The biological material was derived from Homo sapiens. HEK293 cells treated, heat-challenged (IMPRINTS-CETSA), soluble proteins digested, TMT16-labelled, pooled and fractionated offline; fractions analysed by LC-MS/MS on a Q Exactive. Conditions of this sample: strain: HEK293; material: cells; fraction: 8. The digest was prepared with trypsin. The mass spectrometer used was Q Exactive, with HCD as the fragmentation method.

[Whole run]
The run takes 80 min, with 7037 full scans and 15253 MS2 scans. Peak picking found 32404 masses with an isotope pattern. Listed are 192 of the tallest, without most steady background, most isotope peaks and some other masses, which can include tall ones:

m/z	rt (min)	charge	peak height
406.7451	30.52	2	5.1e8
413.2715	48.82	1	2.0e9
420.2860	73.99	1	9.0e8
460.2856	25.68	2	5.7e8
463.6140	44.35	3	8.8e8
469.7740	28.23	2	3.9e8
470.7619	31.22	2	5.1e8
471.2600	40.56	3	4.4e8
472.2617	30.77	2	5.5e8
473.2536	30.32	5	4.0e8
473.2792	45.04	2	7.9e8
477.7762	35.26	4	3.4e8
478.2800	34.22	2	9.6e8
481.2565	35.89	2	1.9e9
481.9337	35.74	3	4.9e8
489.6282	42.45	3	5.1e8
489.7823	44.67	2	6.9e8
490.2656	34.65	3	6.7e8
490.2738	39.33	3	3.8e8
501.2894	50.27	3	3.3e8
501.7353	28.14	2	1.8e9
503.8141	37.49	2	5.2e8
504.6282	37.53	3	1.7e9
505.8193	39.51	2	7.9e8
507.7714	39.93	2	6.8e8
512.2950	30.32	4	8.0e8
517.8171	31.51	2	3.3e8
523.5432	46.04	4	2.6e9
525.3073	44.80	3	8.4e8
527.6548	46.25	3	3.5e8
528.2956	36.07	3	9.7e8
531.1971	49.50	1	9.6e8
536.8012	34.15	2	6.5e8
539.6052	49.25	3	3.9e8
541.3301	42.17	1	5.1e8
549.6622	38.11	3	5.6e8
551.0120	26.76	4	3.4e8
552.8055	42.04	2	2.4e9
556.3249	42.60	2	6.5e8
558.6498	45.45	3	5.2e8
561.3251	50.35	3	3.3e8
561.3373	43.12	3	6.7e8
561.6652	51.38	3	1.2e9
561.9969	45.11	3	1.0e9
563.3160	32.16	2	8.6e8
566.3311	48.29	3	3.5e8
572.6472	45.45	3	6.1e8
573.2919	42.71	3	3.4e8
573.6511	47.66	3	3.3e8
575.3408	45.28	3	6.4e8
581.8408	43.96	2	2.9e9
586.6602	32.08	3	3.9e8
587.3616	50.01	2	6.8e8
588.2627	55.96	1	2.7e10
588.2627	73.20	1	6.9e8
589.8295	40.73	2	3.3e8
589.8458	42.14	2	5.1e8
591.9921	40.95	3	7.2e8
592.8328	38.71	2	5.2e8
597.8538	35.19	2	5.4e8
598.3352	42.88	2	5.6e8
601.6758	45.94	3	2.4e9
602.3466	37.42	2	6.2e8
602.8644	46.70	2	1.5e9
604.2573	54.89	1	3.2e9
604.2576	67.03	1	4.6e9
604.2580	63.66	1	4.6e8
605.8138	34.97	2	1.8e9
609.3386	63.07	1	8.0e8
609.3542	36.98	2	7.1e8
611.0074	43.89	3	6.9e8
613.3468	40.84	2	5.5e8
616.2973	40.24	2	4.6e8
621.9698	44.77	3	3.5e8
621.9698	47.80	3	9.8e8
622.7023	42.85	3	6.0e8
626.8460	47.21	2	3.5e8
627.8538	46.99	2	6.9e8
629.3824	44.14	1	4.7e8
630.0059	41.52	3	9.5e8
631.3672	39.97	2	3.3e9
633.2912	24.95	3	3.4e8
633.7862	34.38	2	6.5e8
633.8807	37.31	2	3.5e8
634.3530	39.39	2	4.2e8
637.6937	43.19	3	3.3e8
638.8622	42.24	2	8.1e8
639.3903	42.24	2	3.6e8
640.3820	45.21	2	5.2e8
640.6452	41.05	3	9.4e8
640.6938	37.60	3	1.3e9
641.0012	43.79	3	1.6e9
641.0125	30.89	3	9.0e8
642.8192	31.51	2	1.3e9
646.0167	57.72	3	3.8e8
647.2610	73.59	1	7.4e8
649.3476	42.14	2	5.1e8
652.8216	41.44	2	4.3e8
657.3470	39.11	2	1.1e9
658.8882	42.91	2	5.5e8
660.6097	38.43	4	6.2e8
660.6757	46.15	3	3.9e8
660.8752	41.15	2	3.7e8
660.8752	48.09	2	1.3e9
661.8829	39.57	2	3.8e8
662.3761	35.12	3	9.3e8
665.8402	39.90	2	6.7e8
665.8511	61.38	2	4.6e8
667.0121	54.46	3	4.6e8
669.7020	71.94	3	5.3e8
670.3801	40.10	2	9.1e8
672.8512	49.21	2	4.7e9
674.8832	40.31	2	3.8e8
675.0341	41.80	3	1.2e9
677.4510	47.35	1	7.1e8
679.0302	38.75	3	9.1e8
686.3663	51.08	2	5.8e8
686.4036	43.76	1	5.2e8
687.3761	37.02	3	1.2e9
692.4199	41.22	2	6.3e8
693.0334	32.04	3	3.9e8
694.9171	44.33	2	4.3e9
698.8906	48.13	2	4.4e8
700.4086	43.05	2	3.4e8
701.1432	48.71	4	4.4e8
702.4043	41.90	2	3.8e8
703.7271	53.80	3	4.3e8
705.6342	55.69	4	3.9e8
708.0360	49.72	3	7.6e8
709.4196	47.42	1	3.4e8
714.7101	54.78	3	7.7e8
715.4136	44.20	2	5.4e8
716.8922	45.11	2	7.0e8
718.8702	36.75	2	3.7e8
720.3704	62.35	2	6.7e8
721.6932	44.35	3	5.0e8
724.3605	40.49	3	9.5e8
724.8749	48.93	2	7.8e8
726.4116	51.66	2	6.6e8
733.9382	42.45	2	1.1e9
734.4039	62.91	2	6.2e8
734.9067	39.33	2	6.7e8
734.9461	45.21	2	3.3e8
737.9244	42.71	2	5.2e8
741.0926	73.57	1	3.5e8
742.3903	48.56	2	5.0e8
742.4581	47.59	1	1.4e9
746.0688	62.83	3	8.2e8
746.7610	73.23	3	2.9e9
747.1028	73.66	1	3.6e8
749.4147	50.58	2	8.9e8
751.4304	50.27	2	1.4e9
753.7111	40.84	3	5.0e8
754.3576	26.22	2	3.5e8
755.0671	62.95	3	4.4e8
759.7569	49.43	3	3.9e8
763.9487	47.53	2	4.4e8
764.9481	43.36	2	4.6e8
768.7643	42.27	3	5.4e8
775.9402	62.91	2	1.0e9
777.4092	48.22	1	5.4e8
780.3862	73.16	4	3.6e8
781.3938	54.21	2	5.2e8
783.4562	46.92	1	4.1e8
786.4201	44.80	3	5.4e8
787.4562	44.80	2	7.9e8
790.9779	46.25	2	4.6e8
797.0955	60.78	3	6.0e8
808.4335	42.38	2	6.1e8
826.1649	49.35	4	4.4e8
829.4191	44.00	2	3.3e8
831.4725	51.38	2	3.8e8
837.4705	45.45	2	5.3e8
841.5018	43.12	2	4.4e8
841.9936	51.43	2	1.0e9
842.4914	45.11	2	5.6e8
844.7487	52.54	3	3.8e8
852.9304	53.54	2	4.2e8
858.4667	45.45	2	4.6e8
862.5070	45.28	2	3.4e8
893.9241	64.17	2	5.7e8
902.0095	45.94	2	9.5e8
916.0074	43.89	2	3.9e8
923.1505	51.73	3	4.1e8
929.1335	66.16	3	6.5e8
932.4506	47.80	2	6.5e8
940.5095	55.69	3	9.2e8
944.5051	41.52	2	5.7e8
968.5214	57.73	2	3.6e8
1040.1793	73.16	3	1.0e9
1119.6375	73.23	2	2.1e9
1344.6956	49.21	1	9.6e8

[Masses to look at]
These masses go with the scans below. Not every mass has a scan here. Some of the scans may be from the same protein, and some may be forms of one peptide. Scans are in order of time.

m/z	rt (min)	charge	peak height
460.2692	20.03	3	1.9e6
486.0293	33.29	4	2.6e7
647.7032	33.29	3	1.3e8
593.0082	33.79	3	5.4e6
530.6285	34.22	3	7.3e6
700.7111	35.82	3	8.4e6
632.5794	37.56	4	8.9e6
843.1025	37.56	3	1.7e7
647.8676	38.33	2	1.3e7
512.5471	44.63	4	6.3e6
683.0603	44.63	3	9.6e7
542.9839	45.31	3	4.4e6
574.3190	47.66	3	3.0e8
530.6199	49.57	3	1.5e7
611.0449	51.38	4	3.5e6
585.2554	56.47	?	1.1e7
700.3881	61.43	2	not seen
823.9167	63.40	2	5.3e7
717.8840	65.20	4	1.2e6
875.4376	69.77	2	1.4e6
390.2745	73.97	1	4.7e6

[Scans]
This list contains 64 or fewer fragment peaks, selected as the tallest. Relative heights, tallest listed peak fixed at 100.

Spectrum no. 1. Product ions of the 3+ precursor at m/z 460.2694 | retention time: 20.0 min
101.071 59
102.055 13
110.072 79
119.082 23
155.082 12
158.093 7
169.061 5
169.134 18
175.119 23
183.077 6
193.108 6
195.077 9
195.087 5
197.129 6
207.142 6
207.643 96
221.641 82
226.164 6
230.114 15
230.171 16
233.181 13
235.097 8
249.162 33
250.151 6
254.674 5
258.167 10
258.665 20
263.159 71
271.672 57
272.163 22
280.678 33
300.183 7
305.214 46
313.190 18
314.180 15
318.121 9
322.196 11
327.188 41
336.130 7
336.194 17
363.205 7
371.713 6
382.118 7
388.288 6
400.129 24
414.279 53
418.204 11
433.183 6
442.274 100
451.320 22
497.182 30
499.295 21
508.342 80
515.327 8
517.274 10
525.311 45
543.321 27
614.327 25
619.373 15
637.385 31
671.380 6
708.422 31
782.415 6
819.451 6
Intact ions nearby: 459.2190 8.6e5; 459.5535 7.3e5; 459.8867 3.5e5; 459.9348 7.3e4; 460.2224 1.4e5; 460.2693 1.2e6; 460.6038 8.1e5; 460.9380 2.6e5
Proposed sequence: [+304.2071]-HTQAEGK[+304.2071]
Match confidence: 99%
Matched peaks:
451.32	y1
226.16	y1++
508.34	y2
254.67	y2++
637.39	y3
708.42	y4
442.27	b1
221.64	b1++
543.32	b2
272.16	b2++
671.38	b3
336.19	b3++
371.71	b4++
619.37	y3-H2O
819.45	y5-NH3
525.31	b2-H2O
263.16	b2-H2O++
327.19	b3-H2O++
414.28	a1
515.33	a2
230.11	internal-TQ
101.07	imm Q
102.06	imm E
110.07	imm H
305.21	tag ion

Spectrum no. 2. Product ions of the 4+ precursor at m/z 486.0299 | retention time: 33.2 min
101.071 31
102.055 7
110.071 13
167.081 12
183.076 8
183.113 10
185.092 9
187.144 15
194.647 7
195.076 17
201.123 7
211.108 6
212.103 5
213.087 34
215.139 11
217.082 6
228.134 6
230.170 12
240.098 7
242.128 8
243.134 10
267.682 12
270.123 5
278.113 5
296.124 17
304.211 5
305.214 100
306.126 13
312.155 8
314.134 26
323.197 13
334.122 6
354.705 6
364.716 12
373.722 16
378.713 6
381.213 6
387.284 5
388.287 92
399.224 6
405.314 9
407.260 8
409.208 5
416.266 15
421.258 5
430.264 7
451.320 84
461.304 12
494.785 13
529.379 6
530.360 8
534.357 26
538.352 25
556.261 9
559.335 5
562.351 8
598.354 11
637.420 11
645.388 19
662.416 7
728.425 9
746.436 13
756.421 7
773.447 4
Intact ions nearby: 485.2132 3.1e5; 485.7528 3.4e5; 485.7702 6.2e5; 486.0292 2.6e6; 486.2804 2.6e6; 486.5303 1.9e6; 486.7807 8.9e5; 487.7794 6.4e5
Proposed sequence: K[+304.2071]PDTIEVQQM[+15.9949]K[+304.2071]
Match confidence: 80%
Close rivals: [+304.2071]-KPDTIEVQQM[+15.9949]K[+304.2071] [5%]
Positional isomers that this scan does not fully resolve.
Matched peaks under the best match:
451.32	y1
598.35	y2
530.36	b2
645.39	b3
323.20	b3++
746.44	b4
373.72	b4++
430.26	b5++
494.79	b6++
534.36	y2-CH4SO
662.42	y3-CH4SO
728.43	b4-H2O
364.72	b4-H2O++
421.26	b5-H2O++
405.31	a1
296.12	internal-PDT-H2O
314.13	internal-PDT
556.26	internal-PDTIE
101.07	imm Q
102.06	imm E
305.21	tag ion

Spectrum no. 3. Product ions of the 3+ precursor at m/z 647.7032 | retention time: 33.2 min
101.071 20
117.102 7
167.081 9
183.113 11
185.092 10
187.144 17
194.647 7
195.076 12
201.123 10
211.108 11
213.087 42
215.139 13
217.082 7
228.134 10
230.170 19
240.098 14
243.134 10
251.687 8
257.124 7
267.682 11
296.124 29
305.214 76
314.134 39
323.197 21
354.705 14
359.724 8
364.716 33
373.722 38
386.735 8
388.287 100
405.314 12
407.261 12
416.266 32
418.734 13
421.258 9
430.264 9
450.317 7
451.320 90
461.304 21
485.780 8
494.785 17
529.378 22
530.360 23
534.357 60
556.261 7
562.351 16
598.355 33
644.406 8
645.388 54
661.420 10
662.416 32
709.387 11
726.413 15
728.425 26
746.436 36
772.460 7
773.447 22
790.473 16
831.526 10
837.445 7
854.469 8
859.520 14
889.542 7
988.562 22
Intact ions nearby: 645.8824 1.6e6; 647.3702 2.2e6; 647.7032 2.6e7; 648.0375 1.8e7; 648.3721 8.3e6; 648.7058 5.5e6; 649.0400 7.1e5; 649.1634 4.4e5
Proposed sequence: K[+304.2071]PDTIEVQQM[+15.9949]K[+304.2071]
Match confidence: 98%
Matched peaks:
451.32	y1
598.36	y2
726.41	y3
854.47	y4
530.36	b2
645.39	b3
323.20	b3++
746.44	b4
373.72	b4++
859.52	b5
430.26	b5++
988.56	b6
494.79	b6++
534.36	y2-CH4SO
662.42	y3-CH4SO
709.39	y3-NH3
790.47	y4-CH4SO
837.45	y4-NH3
889.54	y5-CH4SO
728.43	b4-H2O
364.72	b4-H2O++
421.26	b5-H2O++
485.78	b6-H2O++
405.31	a1
831.53	a5
296.12	internal-PDT-H2O
314.13	internal-PDT
556.26	internal-PDTIE
101.07	imm Q
305.21	tag ion

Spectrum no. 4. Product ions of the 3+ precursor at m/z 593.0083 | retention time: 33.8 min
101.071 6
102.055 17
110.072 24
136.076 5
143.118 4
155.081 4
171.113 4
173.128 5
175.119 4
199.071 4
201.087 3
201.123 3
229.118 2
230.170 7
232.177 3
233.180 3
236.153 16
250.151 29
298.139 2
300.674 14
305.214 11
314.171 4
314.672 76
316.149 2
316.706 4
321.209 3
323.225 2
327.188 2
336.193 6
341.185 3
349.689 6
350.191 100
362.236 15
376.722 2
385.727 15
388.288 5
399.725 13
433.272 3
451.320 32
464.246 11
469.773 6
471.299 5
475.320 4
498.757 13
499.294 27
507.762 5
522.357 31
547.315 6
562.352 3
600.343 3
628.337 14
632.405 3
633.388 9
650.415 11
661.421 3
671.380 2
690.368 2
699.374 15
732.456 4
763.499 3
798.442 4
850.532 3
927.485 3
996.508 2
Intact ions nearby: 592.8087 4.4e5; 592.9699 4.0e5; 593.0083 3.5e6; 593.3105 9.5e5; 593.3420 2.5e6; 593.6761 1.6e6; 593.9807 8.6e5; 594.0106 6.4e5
Proposed sequence: [+304.2071]-GHEAVESLQAK[+304.2071]
Match confidence: 99%
Matched peaks:
451.32	y1
522.36	y2
650.42	y3
763.50	y4
850.53	y5
362.24	b1
499.29	b2
250.15	b2++
628.34	b3
314.67	b3++
699.37	b4
350.19	b4++
798.44	b5
399.73	b5++
927.49	b6
464.25	b6++
507.76	b7++
632.41	y3-H2O
633.39	y3-NH3
341.19	b4-H2O++
996.51	b7-H2O
498.76	b7-H2O++
471.30	a2
600.34	a3
671.38	a4
143.12	internal-AV-CO
171.11	internal-AV
173.13	internal-SL-CO
201.09	internal-EA
201.12	internal-SL
229.12	internal-VE
298.14	internal-VES-H2O
316.15	internal-VES
101.07	imm Q
102.06	imm E
110.07	imm H
305.21	tag ion

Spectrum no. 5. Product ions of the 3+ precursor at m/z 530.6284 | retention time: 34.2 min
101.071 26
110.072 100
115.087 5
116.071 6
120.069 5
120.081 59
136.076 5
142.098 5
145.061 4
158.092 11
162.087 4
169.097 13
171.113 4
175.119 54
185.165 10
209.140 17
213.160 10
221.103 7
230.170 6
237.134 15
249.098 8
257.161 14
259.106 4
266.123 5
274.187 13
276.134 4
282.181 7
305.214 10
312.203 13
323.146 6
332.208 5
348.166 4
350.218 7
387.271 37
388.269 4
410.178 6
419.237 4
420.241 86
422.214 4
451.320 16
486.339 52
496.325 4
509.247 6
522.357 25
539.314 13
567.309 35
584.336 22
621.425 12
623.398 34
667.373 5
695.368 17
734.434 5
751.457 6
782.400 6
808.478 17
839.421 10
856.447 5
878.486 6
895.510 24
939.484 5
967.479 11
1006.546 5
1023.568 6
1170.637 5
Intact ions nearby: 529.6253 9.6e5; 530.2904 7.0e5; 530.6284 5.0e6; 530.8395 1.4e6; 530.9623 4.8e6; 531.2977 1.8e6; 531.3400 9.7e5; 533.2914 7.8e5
Proposed sequence: [+304.2071]-DFQSGQHVIVR
Match confidence: 99%
Matched peaks:
175.12	y1
274.19	y2
387.27	y3
486.34	y4
623.40	y5
312.20	y5++
751.46	y6
808.48	y7
895.51	y8
1023.57	y9
1170.64	y10
420.24	b1
567.31	b2
695.37	b3
782.40	b4
839.42	b5
967.48	b6
158.09	y1-NH3
257.16	y2-NH3
734.43	y6-NH3
878.49	y8-NH3
1006.55	y9-NH3
539.31	a2
667.37	a3
939.48	a6
145.06	internal-SG
185.17	internal-VI-CO
209.14	internal-HV-CO
213.16	internal-VI
237.13	internal-HV
266.12	internal-QH
276.13	internal-FQ
323.15	internal-GQH
350.22	internal-HVI
410.18	internal-SGQH
422.21	internal-GQHV
101.07	imm Q
110.07	imm H
120.08	imm F
305.21	tag ion

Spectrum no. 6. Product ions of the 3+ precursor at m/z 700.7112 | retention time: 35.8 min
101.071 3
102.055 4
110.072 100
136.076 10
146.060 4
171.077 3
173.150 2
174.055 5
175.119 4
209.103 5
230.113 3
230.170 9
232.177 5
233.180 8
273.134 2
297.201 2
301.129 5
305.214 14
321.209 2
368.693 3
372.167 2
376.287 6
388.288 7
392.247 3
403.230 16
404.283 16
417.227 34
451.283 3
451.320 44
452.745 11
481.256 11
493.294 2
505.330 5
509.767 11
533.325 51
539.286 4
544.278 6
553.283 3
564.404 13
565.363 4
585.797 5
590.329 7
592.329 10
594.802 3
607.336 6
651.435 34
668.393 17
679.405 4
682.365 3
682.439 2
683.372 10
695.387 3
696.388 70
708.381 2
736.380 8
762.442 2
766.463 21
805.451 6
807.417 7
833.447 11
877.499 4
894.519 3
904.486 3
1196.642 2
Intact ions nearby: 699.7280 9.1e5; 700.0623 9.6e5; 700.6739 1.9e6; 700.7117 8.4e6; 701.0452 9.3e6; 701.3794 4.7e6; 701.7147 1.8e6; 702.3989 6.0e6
Proposed sequence: [+304.2071]-VEYHAGGSTQN[+0.9840]SIK[+304.2071]
Match confidence: 99%
Matched peaks:
451.32	y1
564.40	y2
651.44	y3
766.46	y4
894.52	y5
1196.64	y9
404.28	b1
533.33	b2
696.39	b3
833.45	b4
417.23	b4++
904.49	b5
452.75	b5++
481.26	b6++
509.77	b7++
553.28	b8++
877.50	y5-NH3
544.28	b8-H2O++
594.80	b9-H2O++
376.29	a1
505.33	a2
668.39	a3
805.45	a4
209.10	internal-HA
230.11	internal-TQ
273.13	internal-YH-CO
301.13	internal-YH
372.17	internal-YHA
101.07	imm Q
102.06	imm E
110.07	imm H
136.08	imm Y
305.21	tag ion

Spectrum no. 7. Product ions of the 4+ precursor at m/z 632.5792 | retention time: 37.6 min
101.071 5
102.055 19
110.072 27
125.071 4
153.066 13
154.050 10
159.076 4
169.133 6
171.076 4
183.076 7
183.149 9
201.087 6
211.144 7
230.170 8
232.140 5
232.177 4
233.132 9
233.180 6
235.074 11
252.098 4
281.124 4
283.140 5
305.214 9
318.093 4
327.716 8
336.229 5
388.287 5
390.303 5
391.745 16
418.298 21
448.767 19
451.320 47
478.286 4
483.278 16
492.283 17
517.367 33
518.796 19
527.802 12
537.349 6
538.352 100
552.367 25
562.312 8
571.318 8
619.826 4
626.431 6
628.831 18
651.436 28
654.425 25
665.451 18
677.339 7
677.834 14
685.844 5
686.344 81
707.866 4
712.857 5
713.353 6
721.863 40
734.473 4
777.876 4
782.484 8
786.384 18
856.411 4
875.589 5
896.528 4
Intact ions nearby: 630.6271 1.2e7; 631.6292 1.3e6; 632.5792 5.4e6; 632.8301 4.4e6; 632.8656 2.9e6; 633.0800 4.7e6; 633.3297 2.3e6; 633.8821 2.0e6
Proposed sequence: [+304.2071]-LVHQNSASDDAEASM[+15.9949]ISK[+304.2071]
Match confidence: 99%
Matched peaks:
451.32	y1
538.35	y2
651.44	y3
418.30	b1
517.37	b2
654.43	b3
327.72	b3++
782.48	b4
391.75	b4++
896.53	b5
448.77	b5++
492.28	b6++
527.80	b7++
571.32	b8++
628.83	b9++
686.34	b10++
721.86	b11++
786.38	b12++
734.47	y4-CH4SO
483.28	b6-H2O++
518.80	b7-H2O++
562.31	b8-H2O++
619.83	b9-H2O++
677.34	b10-H2O++
677.83	b10-NH3++
712.86	b11-H2O++
713.35	b11-NH3++
777.88	b12-NH3++
856.41	b14-H2O++
390.30	a1
626.43	a3
159.08	internal-SA
183.08	internal-AE-H2O
201.09	internal-AE
235.07	internal-SM[+15.9949]
318.09	internal-SDD
101.07	imm Q
102.06	imm E
110.07	imm H
305.21	tag ion

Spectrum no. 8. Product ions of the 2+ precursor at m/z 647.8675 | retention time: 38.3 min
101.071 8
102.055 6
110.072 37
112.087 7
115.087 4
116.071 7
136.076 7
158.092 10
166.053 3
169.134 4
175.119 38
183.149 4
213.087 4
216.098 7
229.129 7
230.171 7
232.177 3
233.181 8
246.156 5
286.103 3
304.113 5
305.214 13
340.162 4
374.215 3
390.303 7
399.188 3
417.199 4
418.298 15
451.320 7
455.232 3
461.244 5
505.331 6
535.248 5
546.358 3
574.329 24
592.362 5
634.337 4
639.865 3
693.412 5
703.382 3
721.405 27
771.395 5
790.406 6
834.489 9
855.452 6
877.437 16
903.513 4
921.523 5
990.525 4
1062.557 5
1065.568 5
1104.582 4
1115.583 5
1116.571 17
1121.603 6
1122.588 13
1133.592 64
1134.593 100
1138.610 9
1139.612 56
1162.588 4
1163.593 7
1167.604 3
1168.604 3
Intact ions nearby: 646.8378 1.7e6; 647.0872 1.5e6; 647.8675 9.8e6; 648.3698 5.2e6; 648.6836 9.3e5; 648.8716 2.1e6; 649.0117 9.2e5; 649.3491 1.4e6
Proposed sequence: [+304.2071]-LSSELSQAR
Match confidence: 99%
Matched peaks:
175.12	y1
246.16	y2
374.22	y3
461.24	y4
574.33	y5
790.41	y7
877.44	y8
418.30	b1
505.33	b2
592.36	b3
721.41	b4
834.49	b5
921.52	b6
158.09	y1-NH3
229.13	y2-NH3
903.51	b6-H2O
390.30	a1
693.41	a4
286.10	internal-SSE-H2O
304.11	internal-SSE
417.20	internal-SSEL
101.07	imm Q
102.06	imm E
112.09	imm R-NH3
305.21	tag ion

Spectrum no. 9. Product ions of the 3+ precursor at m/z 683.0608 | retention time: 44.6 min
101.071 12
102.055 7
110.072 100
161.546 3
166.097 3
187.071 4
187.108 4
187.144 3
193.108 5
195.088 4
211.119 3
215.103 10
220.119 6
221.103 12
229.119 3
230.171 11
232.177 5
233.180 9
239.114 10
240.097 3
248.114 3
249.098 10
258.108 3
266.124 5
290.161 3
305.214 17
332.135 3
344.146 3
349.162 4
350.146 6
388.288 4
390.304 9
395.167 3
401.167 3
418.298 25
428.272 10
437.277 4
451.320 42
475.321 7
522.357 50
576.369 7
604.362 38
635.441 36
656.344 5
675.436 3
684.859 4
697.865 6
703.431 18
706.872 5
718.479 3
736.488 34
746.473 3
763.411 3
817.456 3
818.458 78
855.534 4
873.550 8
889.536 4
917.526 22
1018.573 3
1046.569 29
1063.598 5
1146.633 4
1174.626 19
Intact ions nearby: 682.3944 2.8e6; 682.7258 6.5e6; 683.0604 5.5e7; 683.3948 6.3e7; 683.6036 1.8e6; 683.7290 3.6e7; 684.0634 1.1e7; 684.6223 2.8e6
Proposed sequence: [+304.2071]-IGEVDVEQHTLAK[+304.2071]
Match confidence: 99%
Matched peaks:
451.32	y1
522.36	y2
635.44	y3
736.49	y4
873.55	y5
437.28	y5++
418.30	b1
475.32	b2
604.36	b3
703.43	b4
818.46	b5
917.53	b6
1046.57	b7
1174.63	b8
656.34	b9++
706.87	b10++
763.41	b11++
718.48	y4-H2O
855.53	y5-H2O
428.27	y5-H2O++
697.87	b10-H2O++
390.30	a1
576.37	a3
675.44	a4
889.54	a6
1018.57	a7
1146.63	a8
187.07	internal-GE
187.11	internal-VD-CO
211.12	internal-HT-CO
215.10	internal-VD
221.10	internal-HT-H2O
229.12	internal-EV
239.11	internal-HT
240.10	internal-EQ-H2O
258.11	internal-EQ
266.12	internal-QH
344.15	internal-EVD
395.17	internal-EQH
401.17	internal-GEVD
101.07	imm Q
102.06	imm E
110.07	imm H
305.21	tag ion

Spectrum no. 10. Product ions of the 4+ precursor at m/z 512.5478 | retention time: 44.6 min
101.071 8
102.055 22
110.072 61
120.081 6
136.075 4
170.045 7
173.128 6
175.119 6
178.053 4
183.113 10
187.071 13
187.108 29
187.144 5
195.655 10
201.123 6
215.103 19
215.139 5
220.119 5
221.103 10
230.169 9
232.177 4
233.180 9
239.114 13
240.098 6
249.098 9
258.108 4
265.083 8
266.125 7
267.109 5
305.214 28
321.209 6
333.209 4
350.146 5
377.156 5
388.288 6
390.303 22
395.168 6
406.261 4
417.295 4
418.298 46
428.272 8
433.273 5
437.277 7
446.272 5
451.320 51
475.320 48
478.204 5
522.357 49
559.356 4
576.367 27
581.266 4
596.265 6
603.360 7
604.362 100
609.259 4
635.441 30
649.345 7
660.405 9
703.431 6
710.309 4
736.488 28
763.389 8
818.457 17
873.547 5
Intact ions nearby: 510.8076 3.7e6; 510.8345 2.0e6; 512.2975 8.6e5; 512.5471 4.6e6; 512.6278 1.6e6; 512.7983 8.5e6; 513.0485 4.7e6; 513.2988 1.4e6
The same neutral mass as scan 9, in a different charge state and at about the same time. Shared peaks include that scan's b4, b5, y1, y2, y3, y4, y5 and y5++.
Proposed sequence: [+304.2071]-IGEVDVEQHTLAK[+304.2071]
Match confidence: 99%
Matched peaks:
451.32	y1
522.36	y2
635.44	y3
736.49	y4
873.55	y5
437.28	y5++
418.30	b1
475.32	b2
604.36	b3
703.43	b4
818.46	b5
428.27	y5-H2O++
390.30	a1
576.37	a3
187.07	internal-GE
187.11	internal-VD-CO
187.14	internal-TL-CO
215.10	internal-VD
215.14	internal-TL
221.10	internal-HT-H2O
239.11	internal-HT
240.10	internal-EQ-H2O
258.11	internal-EQ
266.13	internal-QH
377.16	internal-EQH-H2O
395.17	internal-EQH
101.07	imm Q
102.06	imm E
110.07	imm H
305.21	tag ion

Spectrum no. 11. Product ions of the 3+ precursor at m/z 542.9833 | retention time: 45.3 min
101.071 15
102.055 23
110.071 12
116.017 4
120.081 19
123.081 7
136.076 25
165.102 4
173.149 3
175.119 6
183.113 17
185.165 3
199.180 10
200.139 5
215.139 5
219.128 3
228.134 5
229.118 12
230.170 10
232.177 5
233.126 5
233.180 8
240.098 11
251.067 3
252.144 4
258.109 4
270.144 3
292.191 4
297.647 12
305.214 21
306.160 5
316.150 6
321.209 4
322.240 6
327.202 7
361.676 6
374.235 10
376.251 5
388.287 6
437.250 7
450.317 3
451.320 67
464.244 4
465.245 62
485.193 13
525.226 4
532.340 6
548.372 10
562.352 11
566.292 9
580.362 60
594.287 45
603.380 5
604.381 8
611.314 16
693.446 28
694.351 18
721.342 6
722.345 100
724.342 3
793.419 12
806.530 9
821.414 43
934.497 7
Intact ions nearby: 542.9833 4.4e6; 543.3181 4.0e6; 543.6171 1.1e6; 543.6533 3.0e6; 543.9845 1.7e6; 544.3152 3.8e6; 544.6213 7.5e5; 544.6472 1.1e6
Proposed sequence: [+304.2071]-C[+57.0215]EQVLIEK[+304.2071]
Match confidence: 99%
Matched peaks:
451.32	y1
580.36	y2
693.45	y3
806.53	y4
465.25	b1
594.29	b2
722.35	b3
821.41	b4
934.50	b5
562.35	y2-H2O
437.25	a1
566.29	a2
694.35	a3
793.42	a4
200.14	internal-QV-CO
228.13	internal-QV
240.10	internal-EQ-H2O
258.11	internal-EQ
101.07	imm Q
102.06	imm E
305.21	tag ion

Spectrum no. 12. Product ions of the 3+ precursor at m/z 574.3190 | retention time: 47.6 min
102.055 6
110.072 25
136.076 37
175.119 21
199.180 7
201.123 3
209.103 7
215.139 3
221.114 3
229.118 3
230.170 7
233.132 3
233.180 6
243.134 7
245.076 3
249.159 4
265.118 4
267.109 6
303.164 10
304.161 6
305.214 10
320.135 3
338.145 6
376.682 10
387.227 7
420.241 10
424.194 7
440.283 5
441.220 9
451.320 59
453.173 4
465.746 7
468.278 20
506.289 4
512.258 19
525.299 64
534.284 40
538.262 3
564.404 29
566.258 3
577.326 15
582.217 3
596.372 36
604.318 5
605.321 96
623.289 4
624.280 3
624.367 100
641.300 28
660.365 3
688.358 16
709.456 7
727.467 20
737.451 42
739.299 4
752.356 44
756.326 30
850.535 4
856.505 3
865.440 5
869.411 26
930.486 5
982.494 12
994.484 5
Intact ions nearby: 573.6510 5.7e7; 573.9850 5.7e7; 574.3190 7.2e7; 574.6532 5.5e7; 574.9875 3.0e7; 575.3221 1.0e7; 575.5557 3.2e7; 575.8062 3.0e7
Proposed sequence: [+304.2071]-DNAM[+15.9949]LEYLK[+304.2071]
Match confidence: 99%
Matched peaks:
451.32	y1
564.40	y2
727.47	y3
856.51	y4
420.24	b1
534.28	b2
605.32	b3
752.36	b4
865.44	b5
994.48	b6
709.46	y3-H2O
688.36	b4-CH4SO
930.49	b6-CH4SO
506.29	a2
577.33	a3
102.06	imm E
136.08	imm Y
305.21	tag ion

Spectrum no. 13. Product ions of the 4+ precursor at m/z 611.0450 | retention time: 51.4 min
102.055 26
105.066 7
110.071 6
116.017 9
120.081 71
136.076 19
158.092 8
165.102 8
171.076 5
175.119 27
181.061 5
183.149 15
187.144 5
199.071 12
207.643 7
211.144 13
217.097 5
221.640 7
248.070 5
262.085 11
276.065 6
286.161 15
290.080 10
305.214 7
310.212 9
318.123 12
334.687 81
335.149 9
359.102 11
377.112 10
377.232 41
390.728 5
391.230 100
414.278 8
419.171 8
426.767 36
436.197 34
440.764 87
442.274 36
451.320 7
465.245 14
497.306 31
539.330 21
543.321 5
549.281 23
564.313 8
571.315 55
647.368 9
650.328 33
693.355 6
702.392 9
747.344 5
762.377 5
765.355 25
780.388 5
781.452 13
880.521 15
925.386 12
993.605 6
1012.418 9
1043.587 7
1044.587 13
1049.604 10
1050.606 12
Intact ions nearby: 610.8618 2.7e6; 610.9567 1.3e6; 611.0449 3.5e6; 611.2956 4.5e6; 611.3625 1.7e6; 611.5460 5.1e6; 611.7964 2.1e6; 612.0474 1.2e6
Proposed sequence: [+304.2071]-HEPLVLFC[+57.0215]ESC[+57.0215]DTLTC[+57.0215]R
Match confidence: 99%
Matched peaks:
175.12	y1
335.15	y2
436.20	y3
549.28	y4
650.33	y5
765.36	y6
925.39	y7
1012.42	y8
442.27	b1
221.64	b1++
571.32	b2
286.16	b2++
334.69	b3++
781.45	b4
391.23	b4++
880.52	b5
440.76	b5++
993.61	b6
497.31	b6++
158.09	y1-NH3
318.12	y2-NH3
419.17	y3-NH3
747.34	y6-H2O
414.28	a1
543.32	a2
183.15	internal-PL-CO
211.14	internal-PL
248.07	internal-SC[+57.0215]
262.09	internal-TC[+57.0215]
276.07	internal-C[+57.0215]D
290.08	internal-C[+57.0215]E
310.21	internal-PLV
359.10	internal-C[+57.0215]ES-H2O
377.11	internal-C[+57.0215]ES
102.06	imm E
110.07	imm H
120.08	imm F
305.21	tag ion

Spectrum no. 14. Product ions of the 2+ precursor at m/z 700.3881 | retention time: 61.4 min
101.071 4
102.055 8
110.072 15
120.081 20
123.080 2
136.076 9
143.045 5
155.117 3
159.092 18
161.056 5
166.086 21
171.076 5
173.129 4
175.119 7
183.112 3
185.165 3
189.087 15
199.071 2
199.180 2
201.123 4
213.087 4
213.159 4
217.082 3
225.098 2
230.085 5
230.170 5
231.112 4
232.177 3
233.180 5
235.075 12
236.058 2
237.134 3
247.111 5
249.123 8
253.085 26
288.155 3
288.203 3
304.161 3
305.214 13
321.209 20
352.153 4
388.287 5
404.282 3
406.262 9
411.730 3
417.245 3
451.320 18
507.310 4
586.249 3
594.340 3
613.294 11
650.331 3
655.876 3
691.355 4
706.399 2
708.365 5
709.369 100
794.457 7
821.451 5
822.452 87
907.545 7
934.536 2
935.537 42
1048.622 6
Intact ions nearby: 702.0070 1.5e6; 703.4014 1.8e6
Proposed sequence: unassigned

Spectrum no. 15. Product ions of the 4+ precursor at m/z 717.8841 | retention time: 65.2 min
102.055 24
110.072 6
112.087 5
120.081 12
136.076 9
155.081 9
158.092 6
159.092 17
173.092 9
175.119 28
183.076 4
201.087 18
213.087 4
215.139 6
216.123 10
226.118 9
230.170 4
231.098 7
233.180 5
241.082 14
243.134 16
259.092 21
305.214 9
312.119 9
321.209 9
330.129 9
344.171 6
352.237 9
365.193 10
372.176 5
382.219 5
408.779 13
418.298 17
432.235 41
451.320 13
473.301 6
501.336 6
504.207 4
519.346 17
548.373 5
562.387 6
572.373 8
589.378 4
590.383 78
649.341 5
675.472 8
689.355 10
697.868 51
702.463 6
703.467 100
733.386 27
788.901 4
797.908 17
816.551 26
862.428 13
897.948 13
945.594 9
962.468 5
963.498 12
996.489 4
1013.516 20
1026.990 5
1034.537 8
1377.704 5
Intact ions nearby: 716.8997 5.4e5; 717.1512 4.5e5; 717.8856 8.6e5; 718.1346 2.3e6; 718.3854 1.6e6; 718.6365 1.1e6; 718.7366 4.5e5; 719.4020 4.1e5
Proposed sequence: [+304.2071]-LTAIIEEAEEAPGARPQLQDAWR
Match confidence: 99%
Matched peaks:
175.12	y1
432.24	y3
1013.52	y8
649.34	y11++
697.87	y12++
733.39	y13++
797.91	y14++
862.43	y15++
897.95	y16++
962.47	y17++
1026.99	y18++
418.30	b1
519.35	b2
590.38	b3
703.47	b4
816.55	b5
945.59	b6
158.09	y1-NH3
344.17	y2-NH3
996.49	y8-NH3
1377.70	y12-NH3
689.36	y12-NH3++
788.90	y14-H2O++
501.34	b2-H2O
572.37	b3-H2O
562.39	a3
675.47	a4
155.08	internal-PG
173.09	internal-TA
183.08	internal-EA-H2O
201.09	internal-EA
215.14	internal-IE-CO
226.12	internal-PQ
231.10	internal-EE-CO
241.08	internal-EE-H2O
243.13	internal-IE
259.09	internal-EE
312.12	internal-EEA-H2O
330.13	internal-EEA
372.18	internal-IEE
382.22	internal-RPQ
102.06	imm E
112.09	imm R-NH3
159.09	imm W
305.21	tag ion

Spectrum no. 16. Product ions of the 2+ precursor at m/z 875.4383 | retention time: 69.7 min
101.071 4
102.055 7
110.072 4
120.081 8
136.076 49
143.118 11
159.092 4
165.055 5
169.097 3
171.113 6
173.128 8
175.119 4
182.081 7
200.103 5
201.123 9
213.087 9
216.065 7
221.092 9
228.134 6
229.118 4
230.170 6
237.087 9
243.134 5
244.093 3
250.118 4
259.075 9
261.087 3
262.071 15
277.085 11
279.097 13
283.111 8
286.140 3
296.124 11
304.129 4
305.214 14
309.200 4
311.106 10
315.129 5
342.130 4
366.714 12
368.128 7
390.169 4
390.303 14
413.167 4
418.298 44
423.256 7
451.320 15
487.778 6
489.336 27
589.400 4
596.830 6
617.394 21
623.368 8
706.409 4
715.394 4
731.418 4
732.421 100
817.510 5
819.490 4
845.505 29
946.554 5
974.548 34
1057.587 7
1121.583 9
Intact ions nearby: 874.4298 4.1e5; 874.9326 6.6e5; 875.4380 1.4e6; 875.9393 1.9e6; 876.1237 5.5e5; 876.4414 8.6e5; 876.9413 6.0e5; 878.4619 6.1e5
Proposed sequence: [+304.2071]-IAQDLEM[+15.9949]YGINY
Match confidence: 99%
Matched peaks:
182.08	y1
296.12	y2
418.30	b1
489.34	b2
617.39	b3
732.42	b4
845.51	b5
974.55	b6
1121.58	b7
279.10	y2-NH3
715.39	b4-NH3
1057.59	b7-CH4SO
390.30	a1
589.40	a3
817.51	a5
946.55	a6
143.12	internal-GI-CO
171.11	internal-GI
200.10	internal-AQ
201.12	internal-DL-CO
221.09	internal-YG
228.13	internal-IN
229.12	internal-DL
243.13	internal-LE
244.09	internal-QD
259.08	internal-EM[+15.9949]-H2O
277.09	internal-EM[+15.9949]
283.11	internal-M[+15.9949]Y-CO
311.11	internal-M[+15.9949]Y
315.13	internal-AQD
368.13	internal-M[+15.9949]YG
390.17	internal-LEM[+15.9949]
101.07	imm Q
102.06	imm E
136.08	imm Y
305.21	tag ion

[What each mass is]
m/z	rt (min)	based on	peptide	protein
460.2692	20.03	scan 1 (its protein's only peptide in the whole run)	[+304.2071]-HTQAEGK[+304.2071]	ACYP1 (rests on one peptide)
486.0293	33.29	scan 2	K[+304.2071]PDTIEVQQM[+15.9949]K[+304.2071] (site uncertain)	EZR (or a close relative)
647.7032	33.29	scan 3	K[+304.2071]PDTIEVQQM[+15.9949]K[+304.2071]	EZR (or a close relative)
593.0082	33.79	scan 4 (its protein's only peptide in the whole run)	[+304.2071]-GHEAVESLQAK[+304.2071]	BLTP3A (rests on one peptide)
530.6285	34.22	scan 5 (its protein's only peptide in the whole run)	[+304.2071]-DFQSGQHVIVR	NSF (rests on one peptide)
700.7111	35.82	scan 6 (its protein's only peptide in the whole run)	[+304.2071]-VEYHAGGSTQN[+0.9840]SIK[+304.2071]	ADK (rests on one peptide)
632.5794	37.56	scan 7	[+304.2071]-LVHQNSASDDAEASM[+15.9949]ISK[+304.2071]	CUL1
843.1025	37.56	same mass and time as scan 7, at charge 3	[+304.2071]-LVHQNSASDDAEASM[+15.9949]ISK[+304.2071]	CUL1
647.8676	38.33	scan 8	[+304.2071]-LSSELSQAR	EZR
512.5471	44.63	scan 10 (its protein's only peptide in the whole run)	[+304.2071]-IGEVDVEQHTLAK[+304.2071]	CCNB1 (rests on one peptide)
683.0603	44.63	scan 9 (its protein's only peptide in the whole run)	[+304.2071]-IGEVDVEQHTLAK[+304.2071]	CCNB1 (rests on one peptide)
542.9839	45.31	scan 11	[+304.2071]-C[+57.0215]EQVLIEK[+304.2071]	CUL1
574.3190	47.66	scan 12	[+304.2071]-DNAM[+15.9949]LEYLK[+304.2071]	EZR
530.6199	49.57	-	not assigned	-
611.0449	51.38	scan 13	[+304.2071]-HEPLVLFC[+57.0215]ESC[+57.0215]DTLTC[+57.0215]R	TRIM28
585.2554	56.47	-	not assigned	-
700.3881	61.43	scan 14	not assigned	-
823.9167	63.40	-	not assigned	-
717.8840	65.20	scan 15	[+304.2071]-LTAIIEEAEEAPGARPQLQDAWR	EPPK1
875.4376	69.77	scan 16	[+304.2071]-IAQDLEM[+15.9949]YGINY	EZR
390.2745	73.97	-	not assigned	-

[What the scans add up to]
- Scans 2, 3, 8, 12 and 16: 4 peptides of Ezrin (EZR, P15311). These scans cover residues 185-205, 296-306 and 534-542 of its 586 residues. 1 of the peptides could also come from a close relative.
- Scans 7 and 11: 2 peptides of Cullin-1 (CUL1, Q13616). These scans cover residues 291-298 and 474-491 of its 776 residues.